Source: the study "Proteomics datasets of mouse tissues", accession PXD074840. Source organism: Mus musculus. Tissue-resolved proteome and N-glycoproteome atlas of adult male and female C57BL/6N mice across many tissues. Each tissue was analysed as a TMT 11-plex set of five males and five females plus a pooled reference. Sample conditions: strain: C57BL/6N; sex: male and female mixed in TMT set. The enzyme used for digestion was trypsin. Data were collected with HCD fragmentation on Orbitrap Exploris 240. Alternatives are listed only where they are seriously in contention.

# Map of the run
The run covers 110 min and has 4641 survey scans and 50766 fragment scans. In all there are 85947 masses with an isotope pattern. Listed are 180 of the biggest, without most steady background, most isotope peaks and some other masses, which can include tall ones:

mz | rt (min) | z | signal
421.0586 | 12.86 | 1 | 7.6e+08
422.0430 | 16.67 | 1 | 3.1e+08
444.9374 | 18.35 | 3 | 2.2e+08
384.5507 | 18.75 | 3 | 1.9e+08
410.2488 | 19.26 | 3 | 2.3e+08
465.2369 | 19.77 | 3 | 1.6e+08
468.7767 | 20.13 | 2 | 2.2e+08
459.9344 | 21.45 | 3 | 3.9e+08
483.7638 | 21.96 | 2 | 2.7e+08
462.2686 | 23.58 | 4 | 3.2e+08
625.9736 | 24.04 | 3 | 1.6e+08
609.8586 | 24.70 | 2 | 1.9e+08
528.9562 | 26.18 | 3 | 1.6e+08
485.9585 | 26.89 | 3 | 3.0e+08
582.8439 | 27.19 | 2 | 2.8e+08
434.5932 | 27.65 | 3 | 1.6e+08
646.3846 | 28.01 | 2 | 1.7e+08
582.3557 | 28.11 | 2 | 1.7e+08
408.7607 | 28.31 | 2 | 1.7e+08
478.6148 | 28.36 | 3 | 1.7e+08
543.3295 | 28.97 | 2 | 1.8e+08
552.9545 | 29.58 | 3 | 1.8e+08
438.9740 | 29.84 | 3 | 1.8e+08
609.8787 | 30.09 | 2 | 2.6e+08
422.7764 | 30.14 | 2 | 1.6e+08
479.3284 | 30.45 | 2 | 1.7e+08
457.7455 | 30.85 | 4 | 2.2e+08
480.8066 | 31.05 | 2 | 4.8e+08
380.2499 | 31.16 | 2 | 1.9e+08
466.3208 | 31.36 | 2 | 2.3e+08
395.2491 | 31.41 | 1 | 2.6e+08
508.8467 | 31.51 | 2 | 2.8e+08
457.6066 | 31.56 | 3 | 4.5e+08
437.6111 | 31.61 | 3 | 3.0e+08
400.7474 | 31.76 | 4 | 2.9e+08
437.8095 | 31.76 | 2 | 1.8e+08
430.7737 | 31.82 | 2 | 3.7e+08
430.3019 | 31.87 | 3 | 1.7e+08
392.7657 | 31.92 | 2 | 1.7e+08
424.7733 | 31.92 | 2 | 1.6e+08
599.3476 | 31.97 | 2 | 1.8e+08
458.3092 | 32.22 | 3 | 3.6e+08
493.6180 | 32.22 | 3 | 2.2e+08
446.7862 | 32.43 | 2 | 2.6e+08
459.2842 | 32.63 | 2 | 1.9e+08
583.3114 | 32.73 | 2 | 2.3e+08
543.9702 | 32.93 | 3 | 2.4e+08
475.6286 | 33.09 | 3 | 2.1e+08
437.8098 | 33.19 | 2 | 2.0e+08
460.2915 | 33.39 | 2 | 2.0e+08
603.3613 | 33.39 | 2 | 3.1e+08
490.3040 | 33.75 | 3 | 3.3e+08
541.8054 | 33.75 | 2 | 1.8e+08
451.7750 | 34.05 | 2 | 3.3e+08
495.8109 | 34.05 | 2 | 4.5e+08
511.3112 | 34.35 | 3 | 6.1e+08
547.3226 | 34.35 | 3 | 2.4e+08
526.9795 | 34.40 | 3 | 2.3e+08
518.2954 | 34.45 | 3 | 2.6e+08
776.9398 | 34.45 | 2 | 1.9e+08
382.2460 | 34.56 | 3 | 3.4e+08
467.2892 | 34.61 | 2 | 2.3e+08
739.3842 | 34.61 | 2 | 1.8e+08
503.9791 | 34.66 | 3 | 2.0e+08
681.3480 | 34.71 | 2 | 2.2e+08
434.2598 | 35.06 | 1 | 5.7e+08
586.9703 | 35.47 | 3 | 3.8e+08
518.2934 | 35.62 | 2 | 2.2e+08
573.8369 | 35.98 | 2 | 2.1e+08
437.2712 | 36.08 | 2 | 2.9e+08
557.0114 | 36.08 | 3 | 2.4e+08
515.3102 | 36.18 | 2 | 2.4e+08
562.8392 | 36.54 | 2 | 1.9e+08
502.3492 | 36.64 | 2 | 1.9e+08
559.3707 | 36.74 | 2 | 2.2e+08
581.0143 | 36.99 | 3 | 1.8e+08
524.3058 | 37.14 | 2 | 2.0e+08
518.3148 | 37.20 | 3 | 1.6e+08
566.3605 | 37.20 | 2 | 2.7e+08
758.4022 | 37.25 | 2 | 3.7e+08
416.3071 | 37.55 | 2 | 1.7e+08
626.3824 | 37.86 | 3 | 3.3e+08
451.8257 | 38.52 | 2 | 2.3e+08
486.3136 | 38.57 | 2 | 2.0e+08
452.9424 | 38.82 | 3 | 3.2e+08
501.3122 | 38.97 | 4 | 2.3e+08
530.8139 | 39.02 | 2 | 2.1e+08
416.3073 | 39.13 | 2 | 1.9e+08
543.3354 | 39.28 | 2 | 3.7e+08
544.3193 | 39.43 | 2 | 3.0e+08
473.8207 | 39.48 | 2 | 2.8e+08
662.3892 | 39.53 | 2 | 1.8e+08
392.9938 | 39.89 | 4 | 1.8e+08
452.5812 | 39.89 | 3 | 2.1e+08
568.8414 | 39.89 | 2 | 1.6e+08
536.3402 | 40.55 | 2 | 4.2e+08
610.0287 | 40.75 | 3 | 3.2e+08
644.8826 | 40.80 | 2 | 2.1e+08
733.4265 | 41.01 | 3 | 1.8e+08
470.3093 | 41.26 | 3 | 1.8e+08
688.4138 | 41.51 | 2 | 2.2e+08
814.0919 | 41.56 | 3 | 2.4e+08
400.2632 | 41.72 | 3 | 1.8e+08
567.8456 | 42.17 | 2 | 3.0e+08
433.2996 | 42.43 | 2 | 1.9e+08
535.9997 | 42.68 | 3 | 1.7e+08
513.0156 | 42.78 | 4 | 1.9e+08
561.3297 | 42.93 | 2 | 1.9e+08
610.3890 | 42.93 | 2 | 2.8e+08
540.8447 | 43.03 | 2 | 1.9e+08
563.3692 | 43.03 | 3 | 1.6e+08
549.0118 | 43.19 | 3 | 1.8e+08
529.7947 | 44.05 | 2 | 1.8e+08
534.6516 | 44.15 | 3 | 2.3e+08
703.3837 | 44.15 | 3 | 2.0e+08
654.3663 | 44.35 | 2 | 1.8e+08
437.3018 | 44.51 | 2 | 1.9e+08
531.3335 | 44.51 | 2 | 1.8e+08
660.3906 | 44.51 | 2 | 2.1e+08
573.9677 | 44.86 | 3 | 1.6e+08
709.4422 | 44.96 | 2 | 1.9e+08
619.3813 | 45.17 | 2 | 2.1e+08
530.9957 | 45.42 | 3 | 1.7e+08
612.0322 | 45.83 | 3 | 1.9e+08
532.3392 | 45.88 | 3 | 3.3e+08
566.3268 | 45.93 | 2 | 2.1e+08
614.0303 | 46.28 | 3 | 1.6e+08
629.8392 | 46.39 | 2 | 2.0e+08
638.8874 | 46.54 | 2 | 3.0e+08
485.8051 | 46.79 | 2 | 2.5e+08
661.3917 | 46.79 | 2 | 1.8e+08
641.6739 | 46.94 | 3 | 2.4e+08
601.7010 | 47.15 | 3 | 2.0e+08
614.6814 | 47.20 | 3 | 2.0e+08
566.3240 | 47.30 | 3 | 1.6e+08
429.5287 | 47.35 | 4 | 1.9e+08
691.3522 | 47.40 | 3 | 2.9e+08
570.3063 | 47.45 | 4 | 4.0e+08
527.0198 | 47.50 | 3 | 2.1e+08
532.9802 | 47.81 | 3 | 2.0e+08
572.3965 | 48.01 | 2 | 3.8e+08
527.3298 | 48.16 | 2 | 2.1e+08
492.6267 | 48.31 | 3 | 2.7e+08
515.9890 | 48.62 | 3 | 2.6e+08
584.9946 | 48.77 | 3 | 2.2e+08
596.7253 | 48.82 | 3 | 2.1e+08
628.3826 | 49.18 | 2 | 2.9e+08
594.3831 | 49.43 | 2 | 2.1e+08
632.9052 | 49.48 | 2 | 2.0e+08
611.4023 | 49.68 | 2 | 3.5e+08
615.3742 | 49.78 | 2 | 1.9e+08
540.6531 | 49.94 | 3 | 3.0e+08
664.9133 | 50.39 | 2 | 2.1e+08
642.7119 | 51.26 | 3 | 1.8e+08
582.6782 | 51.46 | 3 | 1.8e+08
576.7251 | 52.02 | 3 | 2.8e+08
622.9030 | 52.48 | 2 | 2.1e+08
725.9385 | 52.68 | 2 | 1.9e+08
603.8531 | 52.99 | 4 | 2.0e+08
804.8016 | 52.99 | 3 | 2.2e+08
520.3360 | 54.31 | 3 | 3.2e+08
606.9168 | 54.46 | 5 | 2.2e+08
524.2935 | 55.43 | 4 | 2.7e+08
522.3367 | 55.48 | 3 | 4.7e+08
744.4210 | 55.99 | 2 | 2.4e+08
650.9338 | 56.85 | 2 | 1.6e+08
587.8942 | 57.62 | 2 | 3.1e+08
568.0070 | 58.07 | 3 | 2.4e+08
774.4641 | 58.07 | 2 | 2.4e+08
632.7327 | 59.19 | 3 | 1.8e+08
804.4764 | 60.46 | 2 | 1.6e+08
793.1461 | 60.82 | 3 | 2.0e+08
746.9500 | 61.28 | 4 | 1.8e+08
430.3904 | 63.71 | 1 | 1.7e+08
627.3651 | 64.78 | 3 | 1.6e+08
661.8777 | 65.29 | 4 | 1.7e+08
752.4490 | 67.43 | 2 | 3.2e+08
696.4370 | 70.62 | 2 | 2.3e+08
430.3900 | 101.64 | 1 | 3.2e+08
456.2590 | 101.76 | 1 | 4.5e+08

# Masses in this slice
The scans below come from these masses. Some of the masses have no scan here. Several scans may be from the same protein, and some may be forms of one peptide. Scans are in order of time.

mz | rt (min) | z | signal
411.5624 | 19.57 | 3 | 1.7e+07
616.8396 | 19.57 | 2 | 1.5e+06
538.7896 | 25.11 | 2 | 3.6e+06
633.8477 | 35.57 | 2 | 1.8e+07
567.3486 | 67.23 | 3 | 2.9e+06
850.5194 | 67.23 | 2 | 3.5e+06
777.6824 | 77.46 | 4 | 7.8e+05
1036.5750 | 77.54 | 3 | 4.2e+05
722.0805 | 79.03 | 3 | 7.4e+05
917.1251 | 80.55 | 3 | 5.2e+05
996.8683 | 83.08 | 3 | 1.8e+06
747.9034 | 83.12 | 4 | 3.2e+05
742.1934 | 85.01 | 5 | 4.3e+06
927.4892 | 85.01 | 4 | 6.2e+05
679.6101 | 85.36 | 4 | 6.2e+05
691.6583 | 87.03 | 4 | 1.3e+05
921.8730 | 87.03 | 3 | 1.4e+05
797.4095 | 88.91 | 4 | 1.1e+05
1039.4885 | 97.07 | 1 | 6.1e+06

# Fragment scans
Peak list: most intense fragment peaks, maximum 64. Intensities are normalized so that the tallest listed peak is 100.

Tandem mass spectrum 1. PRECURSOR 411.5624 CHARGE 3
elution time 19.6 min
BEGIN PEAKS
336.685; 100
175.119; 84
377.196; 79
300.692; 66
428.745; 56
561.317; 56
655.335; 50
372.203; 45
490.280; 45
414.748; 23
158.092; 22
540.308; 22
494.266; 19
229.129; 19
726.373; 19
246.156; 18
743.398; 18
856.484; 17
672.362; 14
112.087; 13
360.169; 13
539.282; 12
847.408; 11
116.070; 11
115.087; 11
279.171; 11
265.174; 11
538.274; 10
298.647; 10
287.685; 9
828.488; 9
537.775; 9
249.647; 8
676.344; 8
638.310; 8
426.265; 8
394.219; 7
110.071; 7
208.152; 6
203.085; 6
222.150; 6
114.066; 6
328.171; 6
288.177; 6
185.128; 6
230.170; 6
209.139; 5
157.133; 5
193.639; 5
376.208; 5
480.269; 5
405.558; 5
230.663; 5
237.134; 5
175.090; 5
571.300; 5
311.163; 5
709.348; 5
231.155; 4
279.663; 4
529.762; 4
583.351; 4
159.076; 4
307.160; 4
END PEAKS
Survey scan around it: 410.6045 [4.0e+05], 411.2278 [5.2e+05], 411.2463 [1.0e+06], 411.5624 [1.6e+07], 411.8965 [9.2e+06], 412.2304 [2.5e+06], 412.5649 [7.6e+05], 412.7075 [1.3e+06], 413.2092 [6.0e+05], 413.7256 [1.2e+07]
Marked peaks: y1 at 175.119, y2 at 246.156, y3 at 377.196, y4 at 490.280, y5 at 561.317, y6 at 676.344, y8 at 847.408, b1(2+) at 193.639, b2(2+) at 222.150, b3(2+) at 279.171, b4 at 672.362, b4(2+) at 336.685, b5 at 743.398, b5(2+) at 372.203, b6 at 856.484, b6(2+) at 428.745, b7(2+) at 494.266, y1-NH3 at 158.092, y2-NH3 at 229.129, y3-NH3 at 360.169, b2-NH3 at 426.265, b3-NH3 at 540.308, b4-NH3 at 655.335, b4-NH3(2+) at 328.171, b5-NH3 at 726.373, a6 at 828.488, precursor-H2O(3+) at 405.558, internal-AI-CO at 157.133, internal-MA-CO at 175.090, internal-AI at 185.128, internal-MA at 203.085, imm R-NH3 at 112.087, intact tag at 230.170
Suggested sequence: [+229.1629]-RGNDAIMAR [almost certain]
From: Cytoplasmic aconitate hydratase (Aco1, P28271)

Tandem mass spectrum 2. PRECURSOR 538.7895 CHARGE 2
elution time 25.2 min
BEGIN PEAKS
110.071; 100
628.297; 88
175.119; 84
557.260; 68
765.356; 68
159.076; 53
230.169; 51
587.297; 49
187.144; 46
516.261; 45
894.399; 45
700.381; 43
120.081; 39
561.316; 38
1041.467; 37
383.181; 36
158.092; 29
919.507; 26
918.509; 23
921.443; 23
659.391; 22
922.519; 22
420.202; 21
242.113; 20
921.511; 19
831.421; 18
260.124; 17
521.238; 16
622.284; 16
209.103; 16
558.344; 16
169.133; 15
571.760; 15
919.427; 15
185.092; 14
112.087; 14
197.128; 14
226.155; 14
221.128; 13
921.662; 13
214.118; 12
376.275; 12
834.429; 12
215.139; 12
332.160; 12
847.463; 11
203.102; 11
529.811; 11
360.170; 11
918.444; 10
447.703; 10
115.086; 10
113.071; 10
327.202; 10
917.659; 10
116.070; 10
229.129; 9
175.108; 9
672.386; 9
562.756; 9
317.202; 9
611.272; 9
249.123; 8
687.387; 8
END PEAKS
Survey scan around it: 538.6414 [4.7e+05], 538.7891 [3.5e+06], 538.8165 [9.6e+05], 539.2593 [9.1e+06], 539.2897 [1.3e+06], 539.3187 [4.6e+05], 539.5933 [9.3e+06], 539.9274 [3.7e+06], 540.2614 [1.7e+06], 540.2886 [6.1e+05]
Against scan 1, the neutral mass is about 156.10 Da lighter. Recurring here: scan 1's y1 and y5. Shifted by that mass: that scan's b4 to 516.261 (b3 here), b5 to 587.297 (b4 here), b6 to 700.381 (b5 here).
Marked peaks: y1 at 175.119, y5 at 561.316, b3 at 516.261, b4 at 587.297, b5 at 700.381, b6 at 831.421, y1-NH3 at 158.092, y2-NH3 at 229.129, y3-NH3 at 360.170, a5 at 672.386, imm R-NH3 at 112.087, intact tag at 230.169
Suggested sequence: [+229.1629]-GNDAIMAR [almost certain]
From: Cytoplasmic aconitate hydratase (Aco1, P28271)

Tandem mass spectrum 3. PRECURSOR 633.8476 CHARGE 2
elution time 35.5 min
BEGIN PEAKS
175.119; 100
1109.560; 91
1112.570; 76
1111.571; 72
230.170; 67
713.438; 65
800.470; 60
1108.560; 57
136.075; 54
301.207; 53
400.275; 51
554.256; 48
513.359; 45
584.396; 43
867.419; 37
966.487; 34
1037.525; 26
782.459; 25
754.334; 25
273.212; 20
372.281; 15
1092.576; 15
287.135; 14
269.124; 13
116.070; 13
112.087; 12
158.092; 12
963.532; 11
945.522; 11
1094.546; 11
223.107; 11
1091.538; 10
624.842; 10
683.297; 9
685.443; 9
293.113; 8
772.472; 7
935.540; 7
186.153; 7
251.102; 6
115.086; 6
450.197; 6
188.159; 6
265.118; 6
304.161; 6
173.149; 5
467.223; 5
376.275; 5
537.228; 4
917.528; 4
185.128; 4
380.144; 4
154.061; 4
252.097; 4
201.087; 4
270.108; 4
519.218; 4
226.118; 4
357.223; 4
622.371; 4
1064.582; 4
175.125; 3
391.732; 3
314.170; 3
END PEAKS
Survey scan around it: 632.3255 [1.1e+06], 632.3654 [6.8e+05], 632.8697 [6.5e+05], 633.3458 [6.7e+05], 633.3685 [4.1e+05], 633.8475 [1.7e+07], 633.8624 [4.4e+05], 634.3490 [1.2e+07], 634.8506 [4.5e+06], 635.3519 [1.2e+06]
Marked peaks: y1 at 175.119, y2 at 304.161, y3 at 467.223, y4 at 554.256, y5 at 683.297, y6 at 754.334, y7 at 867.419, y8 at 966.487, b1 at 301.207, b2 at 400.275, b3 at 513.359, b4 at 584.396, b5 at 713.438, b6 at 800.470, b7 at 963.532, b8 at 1092.576, y1-NH3 at 158.092, y2-NH3 at 287.135, y3-NH3 at 450.197, y4-NH3 at 537.228, b6-H2O at 782.459, b7-H2O at 945.522, a1 at 273.212, a2 at 372.281, a5 at 685.443, a6 at 772.472, a7 at 935.540, a8 at 1064.582, precursor-H2O(2+) at 624.842, internal-LA at 185.128, internal-AE at 201.087, internal-SY-CO at 223.107, internal-SY at 251.102, internal-YE-CO at 265.118, internal-YE at 293.113, internal-LAE at 314.170, internal-ESY at 380.144, imm R-NH3 at 112.087, imm Y at 136.075, intact tag at 230.170
Suggested sequence: [+229.1629]-AVLAESYER [almost certain]
From: Cytoplasmic aconitate hydratase (Aco1, P28271)

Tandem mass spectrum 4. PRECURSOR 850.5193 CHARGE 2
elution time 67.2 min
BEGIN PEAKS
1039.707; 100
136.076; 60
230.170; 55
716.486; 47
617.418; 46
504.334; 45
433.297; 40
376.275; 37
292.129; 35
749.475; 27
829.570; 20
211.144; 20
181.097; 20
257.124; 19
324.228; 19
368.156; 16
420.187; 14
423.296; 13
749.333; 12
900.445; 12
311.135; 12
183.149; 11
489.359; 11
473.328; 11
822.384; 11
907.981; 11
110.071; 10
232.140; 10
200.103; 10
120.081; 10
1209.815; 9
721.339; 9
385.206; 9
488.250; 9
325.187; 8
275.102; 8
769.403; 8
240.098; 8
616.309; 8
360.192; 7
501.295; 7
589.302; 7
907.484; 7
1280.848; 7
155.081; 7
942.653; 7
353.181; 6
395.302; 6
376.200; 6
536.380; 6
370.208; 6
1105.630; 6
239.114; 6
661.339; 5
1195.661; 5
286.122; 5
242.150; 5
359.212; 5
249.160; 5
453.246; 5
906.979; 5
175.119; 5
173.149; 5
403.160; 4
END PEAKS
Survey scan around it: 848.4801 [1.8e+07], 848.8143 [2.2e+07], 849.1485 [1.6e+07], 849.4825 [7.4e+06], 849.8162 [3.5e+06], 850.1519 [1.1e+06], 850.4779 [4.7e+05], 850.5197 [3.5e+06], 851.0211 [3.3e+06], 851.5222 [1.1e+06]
Marked peaks: y1 at 376.275, y2 at 433.297, y3 at 504.334, y4 at 617.418, y5 at 716.486, y6 at 829.570, y7 at 942.653, y8 at 1039.707, y10 at 1209.815, y11 at 1280.848, b2 at 292.129, b3 at 420.187, b2-NH3 at 275.102, b3-NH3 at 403.160, internal-LP-CO at 183.149, internal-QA at 200.103, internal-LP at 211.144, internal-AGL at 242.150, internal-QQ at 257.124, internal-LPL at 324.228, internal-QAGL at 370.208, internal-PLIV at 423.296, internal-PLIVL at 536.380, imm Y at 136.076, intact tag at 230.170
Suggested sequence: YQQAGLPLIVLAGK[+229.1629] [almost certain]
From: Cytoplasmic aconitate hydratase (Aco1, P28271)

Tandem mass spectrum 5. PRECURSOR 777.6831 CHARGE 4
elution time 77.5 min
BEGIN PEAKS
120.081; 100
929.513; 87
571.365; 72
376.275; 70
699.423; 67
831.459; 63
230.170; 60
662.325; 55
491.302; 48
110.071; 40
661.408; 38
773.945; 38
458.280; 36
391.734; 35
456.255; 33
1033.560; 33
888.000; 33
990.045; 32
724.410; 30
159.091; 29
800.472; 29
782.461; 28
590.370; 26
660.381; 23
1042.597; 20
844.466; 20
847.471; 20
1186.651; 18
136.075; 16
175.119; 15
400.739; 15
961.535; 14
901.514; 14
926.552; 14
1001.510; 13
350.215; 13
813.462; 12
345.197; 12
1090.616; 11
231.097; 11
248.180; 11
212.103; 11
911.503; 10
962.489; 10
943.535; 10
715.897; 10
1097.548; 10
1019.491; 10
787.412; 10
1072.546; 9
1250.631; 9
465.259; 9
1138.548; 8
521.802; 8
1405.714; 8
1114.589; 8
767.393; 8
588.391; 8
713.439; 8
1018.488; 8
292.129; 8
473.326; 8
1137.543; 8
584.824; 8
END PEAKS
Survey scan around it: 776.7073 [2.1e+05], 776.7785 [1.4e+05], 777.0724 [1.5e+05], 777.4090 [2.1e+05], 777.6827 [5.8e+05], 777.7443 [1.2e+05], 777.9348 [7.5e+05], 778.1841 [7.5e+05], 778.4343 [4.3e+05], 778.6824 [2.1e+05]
Marked peaks: y1 at 376.275, y2 at 491.302, y3 at 590.370, y4 at 661.408, y6 at 847.471, y7 at 962.489, y8(2+) at 660.381, y9(2+) at 724.410, y10(2+) at 773.945, y11(2+) at 831.459, y12(2+) at 888.000, y13(2+) at 961.535, y14(2+) at 990.045, y15(2+) at 1033.560, b1 at 345.197, b2 at 458.280, b3 at 571.365, b4 at 699.423, b5 at 800.472, b6 at 929.513, b7 at 1042.597, b9 at 1186.651, y9-NH3(2+) at 715.897, b5-H2O at 782.461, b6-H2O at 911.503, a6 at 901.514, internal-TE at 231.097, internal-SGF at 292.129, imm F at 120.081, intact tag at 230.170
Suggested sequence: [+229.1629]-DLLQTELSGFLDVQK[+229.1629]DADAVDK[+229.1629] [almost certain]
From: Protein S100 (S100a1, Q91V77)

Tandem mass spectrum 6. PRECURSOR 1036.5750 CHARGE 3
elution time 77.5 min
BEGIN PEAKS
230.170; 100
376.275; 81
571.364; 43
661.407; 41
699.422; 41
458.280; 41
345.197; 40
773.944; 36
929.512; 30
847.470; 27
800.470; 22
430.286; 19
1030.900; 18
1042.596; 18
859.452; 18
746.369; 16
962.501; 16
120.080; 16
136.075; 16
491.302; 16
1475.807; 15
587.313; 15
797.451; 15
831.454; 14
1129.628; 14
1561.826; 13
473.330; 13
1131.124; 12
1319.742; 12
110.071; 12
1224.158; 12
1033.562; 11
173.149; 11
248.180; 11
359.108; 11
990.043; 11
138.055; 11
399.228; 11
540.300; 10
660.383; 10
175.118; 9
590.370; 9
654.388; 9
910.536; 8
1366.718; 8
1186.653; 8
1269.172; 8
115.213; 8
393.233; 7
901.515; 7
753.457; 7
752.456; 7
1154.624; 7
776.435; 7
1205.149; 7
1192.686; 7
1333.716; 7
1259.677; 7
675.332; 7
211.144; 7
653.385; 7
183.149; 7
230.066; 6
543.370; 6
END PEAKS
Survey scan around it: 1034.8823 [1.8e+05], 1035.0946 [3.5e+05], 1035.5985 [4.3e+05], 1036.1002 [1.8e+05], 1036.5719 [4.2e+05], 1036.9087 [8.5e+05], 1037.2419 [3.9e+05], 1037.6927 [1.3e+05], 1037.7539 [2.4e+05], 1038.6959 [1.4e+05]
The same neutral mass as scan 5, in a different charge state and at about the same time. Recurring here: that scan's y4, y6, y7, y8(2+), y10(2+), y11(2+), y14(2+) and y15(2+).
Marked peaks: y1 at 376.275, y2 at 491.302, y3 at 590.370, y4 at 661.407, y5 at 776.435, y6 at 847.470, y7 at 962.501, y8(2+) at 660.383, y10(2+) at 773.944, y11(2+) at 831.454, y14(2+) at 990.043, y15(2+) at 1033.562, y17(2+) at 1154.624, y18(2+) at 1205.149, y19(2+) at 1269.172, b1 at 345.197, b2 at 458.280, b3 at 571.364, b4 at 699.422, b5 at 800.470, b6 at 929.512, b7 at 1042.596, b8 at 1129.628, b9 at 1186.653, b10 at 1333.716, b12 at 1561.826, b16(2+) at 1131.124, b18(2+) at 1224.158, b19(2+) at 1259.677, b21(2+) at 1366.718, a2 at 430.286, a3 at 543.370, a6 at 901.515, precursor-NH3(3+) at 1030.900, imm F at 120.080, intact tag at 230.170
Suggested sequence: [+229.1629]-DLLQTELSGFLDVQK[+229.1629]DADAVDK[+229.1629] [almost certain]
From: Protein S100 (S100a1, Q91V77)

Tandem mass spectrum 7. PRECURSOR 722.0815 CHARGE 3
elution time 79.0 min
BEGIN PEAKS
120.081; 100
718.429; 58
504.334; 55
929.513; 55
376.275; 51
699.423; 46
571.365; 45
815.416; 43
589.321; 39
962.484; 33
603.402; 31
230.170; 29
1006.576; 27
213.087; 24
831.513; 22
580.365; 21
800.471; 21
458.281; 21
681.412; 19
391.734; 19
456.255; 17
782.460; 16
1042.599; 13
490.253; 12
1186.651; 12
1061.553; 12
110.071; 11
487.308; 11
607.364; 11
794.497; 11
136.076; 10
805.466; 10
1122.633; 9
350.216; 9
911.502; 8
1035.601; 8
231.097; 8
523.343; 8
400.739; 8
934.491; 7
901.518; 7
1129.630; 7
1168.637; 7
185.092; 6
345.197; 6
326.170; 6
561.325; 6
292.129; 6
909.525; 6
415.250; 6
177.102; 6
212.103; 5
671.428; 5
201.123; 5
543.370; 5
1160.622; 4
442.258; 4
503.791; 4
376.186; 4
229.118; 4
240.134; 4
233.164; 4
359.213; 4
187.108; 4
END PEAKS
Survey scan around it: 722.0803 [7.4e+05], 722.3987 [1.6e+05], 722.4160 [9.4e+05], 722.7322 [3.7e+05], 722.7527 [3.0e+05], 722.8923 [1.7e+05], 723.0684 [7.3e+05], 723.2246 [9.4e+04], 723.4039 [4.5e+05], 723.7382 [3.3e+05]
Relative to scan 6, the neutral mass is about 943.48 Da lighter. Shared peaks include scan 6's b3, b4, b5, b6, b7, b8, b9 and y1.
Marked peaks: y1 at 376.275, y2 at 504.334, y3 at 603.402, y4 at 718.429, y5 at 831.513, y7 at 1035.601, y8 at 1122.633, b1 at 345.197, b2 at 458.281, b3 at 571.365, b4 at 699.423, b5 at 800.471, b6 at 929.513, b7 at 1042.599, b8 at 1129.630, b9 at 1186.651, y2-NH3 at 487.308, y14-H2O(2+) at 901.518, b4-H2O at 681.412, b5-H2O at 782.460, b6-H2O at 911.502, b9-H2O at 1168.637, a3 at 543.370, a4 at 671.428, internal-LS at 201.123, internal-TE-H2O at 213.087, internal-LD at 229.118, internal-TE at 231.097, internal-SGF at 292.129, internal-FLD at 376.186, imm F at 120.081, intact tag at 230.170
Suggested sequence: [+229.1629]-DLLQTELSGFLDVQK[+229.1629] [almost certain]
From: Protein S100 (S100a1, Q91V77)
Probably co-isolated: [+229.1629]-EMVPEFVVPDLTGFK[+229.1629]/3 at m/z 722.73, with b2 at 490.253, y2 at 523.343, y3 at 580.365, b3 at 589.321, y5 at 794.497, b5 at 815.416, y6 at 909.525, b6 at 962.484, y7 at 1006.576, b7 at 1061.553, b8 at 1160.622

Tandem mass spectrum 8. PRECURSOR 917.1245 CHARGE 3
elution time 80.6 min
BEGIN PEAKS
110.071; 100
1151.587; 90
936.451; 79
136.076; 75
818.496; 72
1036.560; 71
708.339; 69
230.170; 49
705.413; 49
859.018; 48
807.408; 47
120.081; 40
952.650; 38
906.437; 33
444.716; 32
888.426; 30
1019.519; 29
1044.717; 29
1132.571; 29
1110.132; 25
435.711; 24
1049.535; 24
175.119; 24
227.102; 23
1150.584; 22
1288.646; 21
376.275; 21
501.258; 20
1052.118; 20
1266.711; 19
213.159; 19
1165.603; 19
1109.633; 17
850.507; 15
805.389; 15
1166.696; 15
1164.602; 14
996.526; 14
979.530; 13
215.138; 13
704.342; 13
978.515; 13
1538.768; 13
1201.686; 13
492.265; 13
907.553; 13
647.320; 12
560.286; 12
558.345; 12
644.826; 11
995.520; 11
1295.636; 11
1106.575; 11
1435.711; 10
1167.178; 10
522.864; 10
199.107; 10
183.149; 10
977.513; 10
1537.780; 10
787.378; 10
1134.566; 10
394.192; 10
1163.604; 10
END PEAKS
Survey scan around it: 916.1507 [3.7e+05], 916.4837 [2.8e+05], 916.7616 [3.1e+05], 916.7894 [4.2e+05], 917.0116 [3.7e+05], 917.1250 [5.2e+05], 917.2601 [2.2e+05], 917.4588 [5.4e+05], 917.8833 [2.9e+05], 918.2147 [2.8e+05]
Marked peaks: y1 at 175.119, y8 at 979.530, y9 at 1036.560, y10 at 1151.587, y11 at 1288.646, y11(2+) at 644.826, y12 at 1435.711, b2 at 492.265, b4 at 708.339, b5 at 807.408, b6 at 936.451, b7 at 1049.535, b8 at 1150.584, y10-NH3 at 1134.566, b8-H2O at 1132.571, b9-H2O at 1295.636, internal-LT at 215.138, imm H at 110.071, imm F at 120.081, imm Y at 136.076, intact tag at 230.170
Suggested sequence: [+229.1629]-FDTDVELTYFHN[+0.9840]GGILNYMIR via the M+1 peak [highly likely]
From: Cytoplasmic aconitate hydratase (Aco1, P28271)

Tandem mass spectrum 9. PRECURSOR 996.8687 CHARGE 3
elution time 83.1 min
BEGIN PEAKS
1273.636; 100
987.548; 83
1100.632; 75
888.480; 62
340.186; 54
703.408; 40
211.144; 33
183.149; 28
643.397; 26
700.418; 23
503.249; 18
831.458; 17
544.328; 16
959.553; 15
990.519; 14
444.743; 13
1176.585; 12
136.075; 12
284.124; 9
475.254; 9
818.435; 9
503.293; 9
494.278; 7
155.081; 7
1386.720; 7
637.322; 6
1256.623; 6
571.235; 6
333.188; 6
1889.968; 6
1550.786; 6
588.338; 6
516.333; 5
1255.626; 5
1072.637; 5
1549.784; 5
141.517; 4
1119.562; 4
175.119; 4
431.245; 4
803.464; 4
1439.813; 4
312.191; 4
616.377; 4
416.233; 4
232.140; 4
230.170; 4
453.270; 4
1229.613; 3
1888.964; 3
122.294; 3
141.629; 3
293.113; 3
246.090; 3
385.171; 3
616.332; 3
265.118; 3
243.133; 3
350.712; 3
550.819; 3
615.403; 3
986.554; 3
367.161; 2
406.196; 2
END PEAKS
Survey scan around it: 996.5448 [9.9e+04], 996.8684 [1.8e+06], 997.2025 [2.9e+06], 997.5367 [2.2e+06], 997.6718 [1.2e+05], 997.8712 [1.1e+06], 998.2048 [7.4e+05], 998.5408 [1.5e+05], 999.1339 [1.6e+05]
Marked peaks: y1 at 175.119, y2 at 232.140, y3 at 333.188, y5 at 503.293, y6 at 616.377, y7 at 703.408, y8 at 818.435, y10 at 990.519, y11 at 1119.562, y12 at 1176.585, y13 at 1273.636, y13(2+) at 637.322, y14 at 1386.720, y15 at 1549.784, y18 at 1888.964, b2 at 431.245, b3 at 544.328, b4 at 643.397, b5 at 700.418, b6 at 831.458, b7 at 888.480, b8 at 987.548, b9 at 1100.632, b12 at 1439.813, y13-H2O at 1255.626, a3 at 516.333, a4 at 615.403, a6 at 803.464, a8 at 959.553, a9 at 1072.637, internal-PG at 155.081, internal-IP-CO at 183.149, internal-IP at 211.144, internal-LE at 243.133, internal-GMG at 246.090, internal-EY-CO at 265.118, internal-PGE at 284.124, internal-EY at 293.113, internal-PLE at 340.186, internal-PGET at 385.171, internal-LEY at 406.196, internal-IPLE at 453.270, internal-PLEY at 503.249, internal-PGETAD at 571.235, internal-PLEYL at 616.332, imm Y at 136.075, intact tag at 230.170, y13-H2O M+1 at 1256.623, y15 M+1 at 1550.786, y18 M+1 at 1889.968
Suggested sequence: [+229.1629]-SNLVGMGVIPLEYLPGETADSLGLTGR [almost certain]
From: Cytoplasmic aconitate hydratase (Aco1, P28271)

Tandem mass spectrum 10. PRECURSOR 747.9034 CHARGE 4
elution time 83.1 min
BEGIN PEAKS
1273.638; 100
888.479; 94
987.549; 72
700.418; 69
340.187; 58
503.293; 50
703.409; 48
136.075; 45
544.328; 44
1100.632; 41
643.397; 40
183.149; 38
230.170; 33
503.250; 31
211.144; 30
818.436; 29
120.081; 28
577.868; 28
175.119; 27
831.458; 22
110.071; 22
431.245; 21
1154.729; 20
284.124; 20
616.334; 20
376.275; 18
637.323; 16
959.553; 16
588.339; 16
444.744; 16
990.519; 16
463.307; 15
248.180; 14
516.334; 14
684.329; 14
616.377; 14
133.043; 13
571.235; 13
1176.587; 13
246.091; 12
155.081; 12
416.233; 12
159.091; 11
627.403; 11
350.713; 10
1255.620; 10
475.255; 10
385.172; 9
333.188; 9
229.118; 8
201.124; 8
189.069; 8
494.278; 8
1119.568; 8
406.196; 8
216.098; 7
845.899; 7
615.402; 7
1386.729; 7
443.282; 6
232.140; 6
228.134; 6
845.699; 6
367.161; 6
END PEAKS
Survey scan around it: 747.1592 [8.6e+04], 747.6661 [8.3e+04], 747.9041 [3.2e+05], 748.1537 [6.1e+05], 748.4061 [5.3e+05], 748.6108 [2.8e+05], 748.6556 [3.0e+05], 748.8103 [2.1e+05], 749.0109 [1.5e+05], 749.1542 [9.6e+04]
Same neutral mass as scan 9, at another charge and at about the same time. Shared peaks include that scan's y7, y8, y10, y11, y12, y13, y13(2+) and y14.
Marked peaks: y1 at 175.119, y2 at 232.140, y3 at 333.188, y5 at 503.293, y6 at 616.377, y7 at 703.409, y8 at 818.436, y10 at 990.519, y11 at 1119.568, y12 at 1176.587, y13 at 1273.638, y13(2+) at 637.323, y14 at 1386.729, b2 at 431.245, b3 at 544.328, b4 at 643.397, b5 at 700.418, b6 at 831.458, b7 at 888.479, b8 at 987.549, b9 at 1100.632, y13-H2O at 1255.620, a3 at 516.334, a4 at 615.402, a8 at 959.553, internal-PG at 155.081, internal-IP-CO at 183.149, internal-GM at 189.069, internal-SL at 201.124, internal-IP at 211.144, internal-NL at 228.134, internal-GMG at 246.091, internal-PGE at 284.124, internal-PLE at 340.187, internal-PGET at 385.172, internal-LEY at 406.196, internal-PLEY at 503.250, internal-PGETAD at 571.235, internal-PLEYL at 616.334, imm Y at 136.075, intact tag at 230.170
Suggested sequence: [+229.1629]-SNLVGMGVIPLEYLPGETADSLGLTGR [almost certain]
From: Cytoplasmic aconitate hydratase (Aco1, P28271)

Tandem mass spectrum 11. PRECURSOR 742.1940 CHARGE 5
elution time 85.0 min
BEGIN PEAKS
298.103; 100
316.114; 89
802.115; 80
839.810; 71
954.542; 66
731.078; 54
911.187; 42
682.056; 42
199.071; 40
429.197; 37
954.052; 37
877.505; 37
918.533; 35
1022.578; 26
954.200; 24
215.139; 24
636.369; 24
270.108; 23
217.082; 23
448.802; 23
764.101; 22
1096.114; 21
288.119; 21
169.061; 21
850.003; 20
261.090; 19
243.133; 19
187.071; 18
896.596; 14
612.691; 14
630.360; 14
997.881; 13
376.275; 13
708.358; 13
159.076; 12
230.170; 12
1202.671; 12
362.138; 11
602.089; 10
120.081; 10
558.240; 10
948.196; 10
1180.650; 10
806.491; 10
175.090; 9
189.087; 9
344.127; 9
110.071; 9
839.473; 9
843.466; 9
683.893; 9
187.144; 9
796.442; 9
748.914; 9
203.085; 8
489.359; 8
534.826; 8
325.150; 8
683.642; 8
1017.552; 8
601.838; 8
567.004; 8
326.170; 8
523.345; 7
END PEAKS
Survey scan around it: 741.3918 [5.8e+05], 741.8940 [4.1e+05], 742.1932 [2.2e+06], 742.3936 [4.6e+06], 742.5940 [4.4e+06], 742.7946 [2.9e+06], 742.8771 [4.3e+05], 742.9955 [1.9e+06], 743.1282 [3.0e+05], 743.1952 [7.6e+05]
Marked peaks: y1 at 376.275, y3 at 896.596, y3(2+) at 448.802, y5(2+) at 534.826, y8(2+) at 806.491, y9(2+) at 850.003, y9(3+) at 567.004, y10(2+) at 918.533, y10(3+) at 612.691, y11(2+) at 954.052, y11(3+) at 636.369, y12(2+) at 1022.578, y12(3+) at 682.056, y13(2+) at 1096.114, y13(3+) at 731.078, y14(3+) at 764.101, y15(2+) at 1202.671, y15(3+) at 802.115, y16(3+) at 839.810, y17(3+) at 877.505, y18(3+) at 911.187, y19(3+) at 954.200, y20(3+) at 997.881, b2 at 187.071, b3 at 316.114, b4 at 429.197, b5 at 558.240, y6-NH3 at 1180.650, b2-H2O at 169.061, b3-H2O at 298.103, a2 at 159.076, a3 at 288.119, internal-AM-CO at 175.090, internal-TL-CO at 187.144, internal-SE-CO at 189.087, internal-SE-H2O at 199.071, internal-AM at 203.085, internal-TL at 215.139, internal-SE at 217.082, internal-EL at 243.133, internal-ME at 261.090, internal-MET-H2O at 344.127, internal-MET at 362.138, imm H at 110.071, imm F at 120.081, intact tag at 230.170, y19(3+) M+1 at 954.542
Suggested sequence: [+42.0106]-GSELESAMETLINVFHAHSGK[+229.1629]EGDK[+229.1629]YK[+229.1629] [almost certain]
From: Protein S100 (S100a1, Q91V77)

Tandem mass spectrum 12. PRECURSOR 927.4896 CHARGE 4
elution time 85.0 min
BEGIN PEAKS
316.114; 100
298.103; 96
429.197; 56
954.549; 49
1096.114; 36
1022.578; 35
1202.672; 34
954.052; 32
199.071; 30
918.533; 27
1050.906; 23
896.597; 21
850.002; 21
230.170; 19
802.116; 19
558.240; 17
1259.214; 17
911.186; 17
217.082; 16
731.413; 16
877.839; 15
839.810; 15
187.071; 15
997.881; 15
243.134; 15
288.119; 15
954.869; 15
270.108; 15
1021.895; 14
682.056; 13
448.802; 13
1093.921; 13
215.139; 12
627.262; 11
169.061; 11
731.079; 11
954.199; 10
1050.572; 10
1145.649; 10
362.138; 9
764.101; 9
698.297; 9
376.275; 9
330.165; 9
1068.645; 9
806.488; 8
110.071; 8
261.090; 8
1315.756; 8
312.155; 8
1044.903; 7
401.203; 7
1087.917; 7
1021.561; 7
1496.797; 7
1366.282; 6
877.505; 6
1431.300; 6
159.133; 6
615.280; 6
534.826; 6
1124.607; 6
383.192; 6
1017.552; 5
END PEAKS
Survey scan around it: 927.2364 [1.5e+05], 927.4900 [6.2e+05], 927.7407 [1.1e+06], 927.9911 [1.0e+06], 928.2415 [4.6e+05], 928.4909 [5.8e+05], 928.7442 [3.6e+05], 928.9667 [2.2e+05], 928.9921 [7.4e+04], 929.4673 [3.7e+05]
Same neutral mass as scan 11, in a different charge state and at about the same time. Recurring here: that scan's y14(3+), y15(2+), y15(3+), y16(3+), y17(3+), y18(3+), y19(3+) and y20(3+).
Marked peaks: y1 at 376.275, y3 at 896.597, y3(2+) at 448.802, y5 at 1068.645, y5(2+) at 534.826, y8(2+) at 806.488, y9(2+) at 850.002, y10(2+) at 918.533, y11(2+) at 954.052, y12(2+) at 1022.578, y12(3+) at 682.056, y13(2+) at 1096.114, y13(3+) at 731.079, y14(2+) at 1145.649, y14(3+) at 764.101, y15(2+) at 1202.672, y15(3+) at 802.116, y16(2+) at 1259.214, y16(3+) at 839.810, y17(2+) at 1315.756, y17(3+) at 877.505, y18(2+) at 1366.282, y18(3+) at 911.186, y19(3+) at 954.199, y20(3+) at 997.881, y21(3+) at 1021.561, y22(3+) at 1050.572, b2 at 187.071, b3 at 316.114, b4 at 429.197, b5 at 558.240, b2-H2O at 169.061, b3-H2O at 298.103, b6-H2O at 627.262, b7-H2O at 698.297, a3 at 288.119, a4 at 401.203, internal-SE-H2O at 199.071, internal-TL at 215.139, internal-SE at 217.082, internal-EL at 243.134, internal-ME at 261.090, internal-SEL-H2O at 312.155, internal-SEL at 330.165, internal-MET at 362.138, imm H at 110.071, intact tag at 230.170, y13(3+) M+1 at 731.413, y17(3+) M+1 at 877.839, y11(2+) M+1 at 954.549, y21(3+) M+1 at 1021.895, y22(3+) M+1 at 1050.906
Suggested sequence: [+42.0106]-GSELESAMETLINVFHAHSGK[+229.1629]EGDK[+229.1629]YK[+229.1629] [almost certain]
From: Protein S100 (S100a1, Q91V77)

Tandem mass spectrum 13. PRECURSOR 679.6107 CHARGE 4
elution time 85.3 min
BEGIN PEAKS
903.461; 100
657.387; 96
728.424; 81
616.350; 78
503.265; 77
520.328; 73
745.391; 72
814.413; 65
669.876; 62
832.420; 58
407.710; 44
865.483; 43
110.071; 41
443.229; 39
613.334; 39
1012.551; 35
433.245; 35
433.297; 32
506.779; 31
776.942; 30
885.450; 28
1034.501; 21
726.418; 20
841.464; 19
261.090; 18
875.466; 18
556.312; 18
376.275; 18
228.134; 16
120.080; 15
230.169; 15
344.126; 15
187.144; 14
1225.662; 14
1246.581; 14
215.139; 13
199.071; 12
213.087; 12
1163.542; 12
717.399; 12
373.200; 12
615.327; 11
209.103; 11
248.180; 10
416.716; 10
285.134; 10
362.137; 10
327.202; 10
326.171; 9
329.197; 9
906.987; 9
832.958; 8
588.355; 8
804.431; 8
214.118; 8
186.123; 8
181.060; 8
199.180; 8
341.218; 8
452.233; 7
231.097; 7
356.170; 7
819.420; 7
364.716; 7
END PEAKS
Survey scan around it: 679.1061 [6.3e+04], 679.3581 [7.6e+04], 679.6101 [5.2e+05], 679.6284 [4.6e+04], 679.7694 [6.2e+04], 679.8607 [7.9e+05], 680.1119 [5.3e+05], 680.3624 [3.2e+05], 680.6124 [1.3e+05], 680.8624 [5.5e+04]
Marked peaks: y1 at 376.275, y2 at 433.297, y3 at 520.328, y4 at 657.387, y4(2+) at 329.197, y5 at 728.424, y5(2+) at 364.716, y6 at 865.483, y6(2+) at 433.245, y7 at 1012.551, y7(2+) at 506.779, y8(2+) at 556.312, y9 at 1225.662, y9(2+) at 613.334, y10(2+) at 669.876, y11(2+) at 726.418, y12(2+) at 776.942, y13(2+) at 841.464, y14(2+) at 906.987, b3 at 503.265, b4 at 616.350, b5 at 745.391, b6 at 832.420, b7 at 903.461, b8 at 1034.501, b9 at 1163.542, y13-NH3(2+) at 832.958, b6-H2O at 814.413, b7-H2O at 885.450, b10-H2O at 1246.581, a4 at 588.355, a5 at 717.399, a6 at 804.431, a7 at 875.466, internal-NV-CO at 186.123, internal-TL-CO at 187.144, internal-HA at 209.103, internal-ET-H2O at 213.087, internal-NV at 214.118, internal-TL at 215.139, internal-IN at 228.134, internal-ET at 231.097, internal-ME at 261.090, internal-FH at 285.134, internal-INV at 327.202, internal-LIN at 341.218, internal-MET-H2O at 344.126, internal-FHA at 356.170, internal-MET at 362.137, imm H at 110.071, imm F at 120.080, intact tag at 230.169
Suggested sequence: [+229.1629]-GSELESAMETLINVFHAHSGK[+229.1629] [almost certain]
From: Protein S100 (S100a1, Q91V77)

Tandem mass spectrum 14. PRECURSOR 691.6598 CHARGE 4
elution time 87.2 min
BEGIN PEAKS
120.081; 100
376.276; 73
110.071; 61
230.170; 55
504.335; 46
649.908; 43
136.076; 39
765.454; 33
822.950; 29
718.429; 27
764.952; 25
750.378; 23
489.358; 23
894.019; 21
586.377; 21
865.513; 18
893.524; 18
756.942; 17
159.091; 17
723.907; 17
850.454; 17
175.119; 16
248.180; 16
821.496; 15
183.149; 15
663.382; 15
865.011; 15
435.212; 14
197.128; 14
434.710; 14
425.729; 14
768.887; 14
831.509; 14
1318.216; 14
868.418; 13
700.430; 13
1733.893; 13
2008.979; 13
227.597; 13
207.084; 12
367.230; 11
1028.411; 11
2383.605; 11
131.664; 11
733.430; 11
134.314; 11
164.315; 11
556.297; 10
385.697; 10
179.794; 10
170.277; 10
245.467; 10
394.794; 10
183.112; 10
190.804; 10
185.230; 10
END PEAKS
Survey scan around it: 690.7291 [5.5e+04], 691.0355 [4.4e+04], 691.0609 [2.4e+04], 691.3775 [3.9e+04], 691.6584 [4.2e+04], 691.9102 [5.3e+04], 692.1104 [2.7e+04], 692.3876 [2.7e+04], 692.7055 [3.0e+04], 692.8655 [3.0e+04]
Compared with scan 7, this peptide measures about 599.39 Da heavier. The peaks in common include that scan's y1, y2, y4 and y5.
Marked peaks: y1 at 376.276, y2 at 504.335, y4 at 718.429, y5 at 831.509, b7(2+) at 649.908, b8(2+) at 700.430, b9(2+) at 764.952, b10(2+) at 821.496, b11(2+) at 865.011, b12(2+) at 893.524, y3-NH3 at 586.377, imm F at 120.081, intact tag at 230.170, b9(2+) M+1 at 765.454, b11(2+) M+1 at 865.513, b12(2+) M+1 at 894.019
Suggested sequence: [+229.1629]-ELK[+229.1629]DLLQTELSGFLDVQK[+229.1629] [almost certain]
From: Protein S100 (S100a1, Q91V77)

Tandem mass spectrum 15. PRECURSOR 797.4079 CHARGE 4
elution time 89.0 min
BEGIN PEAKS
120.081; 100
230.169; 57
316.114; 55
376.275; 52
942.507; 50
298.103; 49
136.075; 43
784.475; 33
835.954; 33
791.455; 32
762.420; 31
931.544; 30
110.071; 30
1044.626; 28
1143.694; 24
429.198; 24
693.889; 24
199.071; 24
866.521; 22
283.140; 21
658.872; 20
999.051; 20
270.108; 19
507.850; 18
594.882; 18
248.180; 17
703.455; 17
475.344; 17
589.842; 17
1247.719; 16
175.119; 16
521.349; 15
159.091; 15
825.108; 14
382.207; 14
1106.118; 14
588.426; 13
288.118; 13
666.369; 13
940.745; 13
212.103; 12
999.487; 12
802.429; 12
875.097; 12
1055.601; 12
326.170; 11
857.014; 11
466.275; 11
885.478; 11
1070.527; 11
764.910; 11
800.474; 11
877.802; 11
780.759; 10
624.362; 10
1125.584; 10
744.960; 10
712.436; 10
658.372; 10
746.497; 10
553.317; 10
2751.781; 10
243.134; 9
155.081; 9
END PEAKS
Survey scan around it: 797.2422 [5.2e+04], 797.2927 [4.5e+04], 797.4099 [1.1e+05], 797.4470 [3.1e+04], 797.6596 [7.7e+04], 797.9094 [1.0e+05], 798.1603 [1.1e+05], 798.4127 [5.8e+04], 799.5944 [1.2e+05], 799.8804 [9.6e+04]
Relative to scan 12, the neutral mass is about 520.33 Da lighter. Recurring here: scan 12's b3, b4 and y1. Moved by the same mass, divided by the ion's charge: scan 12's y9(2+) to 589.842 (y7(2+) here), y10(2+) to 658.372 (y8(2+) here), y11(2+) to 693.889 (y9(2+) here), y12(2+) to 762.420 (y10(2+) here), y13(2+) to 835.954 (y11(2+) here).
Marked peaks: y1 at 376.275, y7(2+) at 589.842, y8(2+) at 658.372, y9(2+) at 693.889, y10(2+) at 762.420, y11(2+) at 835.954, y13(2+) at 942.507, y14(2+) at 999.051, y14(3+) at 666.369, y15(2+) at 1055.601, y16(2+) at 1106.118, y17(3+) at 780.759, b3 at 316.114, b4 at 429.198, b3-H2O at 298.103, a3 at 288.118, internal-EL at 243.134, imm H at 110.071, imm F at 120.081, intact tag at 230.169
Suggested sequence: [+42.0106]-GSELESAMETLINVFHAHSGK[+229.1629]EGDK[+229.1629] [almost certain]
From: Protein S100 (S100a1, Q91V77)
Probably co-isolated: [+229.1629]-IEVVNFLVPNAVYDIVK[+229.1629]/3 at m/z 797.47, with y2 at 475.344, y3 at 588.426, y4 at 703.455, b5 at 784.475, y5 at 866.521, b6 at 931.544, b7 at 1044.626, b8 at 1143.694, y9 at 1247.719

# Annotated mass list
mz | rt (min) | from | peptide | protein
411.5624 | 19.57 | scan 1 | [+229.1629]-RGNDAIMAR | Aco1
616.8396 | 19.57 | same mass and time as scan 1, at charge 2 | [+229.1629]-RGNDAIMAR | Aco1
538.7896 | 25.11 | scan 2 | [+229.1629]-GNDAIMAR | Aco1
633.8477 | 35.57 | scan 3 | [+229.1629]-AVLAESYER | Aco1
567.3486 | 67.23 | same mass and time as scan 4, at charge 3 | YQQAGLPLIVLAGK[+229.1629] | Aco1
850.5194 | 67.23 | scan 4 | YQQAGLPLIVLAGK[+229.1629] | Aco1
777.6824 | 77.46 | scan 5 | [+229.1629]-DLLQTELSGFLDVQK[+229.1629]DADAVDK[+229.1629] | S100a1
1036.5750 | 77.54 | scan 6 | [+229.1629]-DLLQTELSGFLDVQK[+229.1629]DADAVDK[+229.1629] | S100a1
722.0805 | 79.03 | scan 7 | [+229.1629]-DLLQTELSGFLDVQK[+229.1629] | S100a1
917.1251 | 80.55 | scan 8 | [+229.1629]-FDTDVELTYFHN[+0.9840]GGILNYMIR via the M+1 peak | Aco1
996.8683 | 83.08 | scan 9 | [+229.1629]-SNLVGMGVIPLEYLPGETADSLGLTGR | Aco1
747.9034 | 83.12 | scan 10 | [+229.1629]-SNLVGMGVIPLEYLPGETADSLGLTGR | Aco1
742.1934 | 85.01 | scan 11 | [+42.0106]-GSELESAMETLINVFHAHSGK[+229.1629]EGDK[+229.1629]YK[+229.1629] | S100a1
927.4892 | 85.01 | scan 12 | [+42.0106]-GSELESAMETLINVFHAHSGK[+229.1629]EGDK[+229.1629]YK[+229.1629] | S100a1
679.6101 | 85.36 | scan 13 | [+229.1629]-GSELESAMETLINVFHAHSGK[+229.1629] | S100a1
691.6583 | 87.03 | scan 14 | [+229.1629]-ELK[+229.1629]DLLQTELSGFLDVQK[+229.1629] | S100a1
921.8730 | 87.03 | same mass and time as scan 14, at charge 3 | [+229.1629]-ELK[+229.1629]DLLQTELSGFLDVQK[+229.1629] | S100a1
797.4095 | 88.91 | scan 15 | [+42.0106]-GSELESAMETLINVFHAHSGK[+229.1629]EGDK[+229.1629] | S100a1
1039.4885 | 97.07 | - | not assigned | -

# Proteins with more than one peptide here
- Scans 1, 2, 3, 4, 8, 9 and 10: 6 peptides of Cytoplasmic aconitate hydratase (Aco1, P28271). These scans cover residues 713-721, 759-772, 794-802, 806-832 and 865-885 of its 889 residues.
- Scans 5, 6, 7, 11, 12, 13, 14 and 15: 6 peptides of Protein S100 (S100a1, Q91V77). These scans cover residues 2-28 and 33-57 of its 94 residues.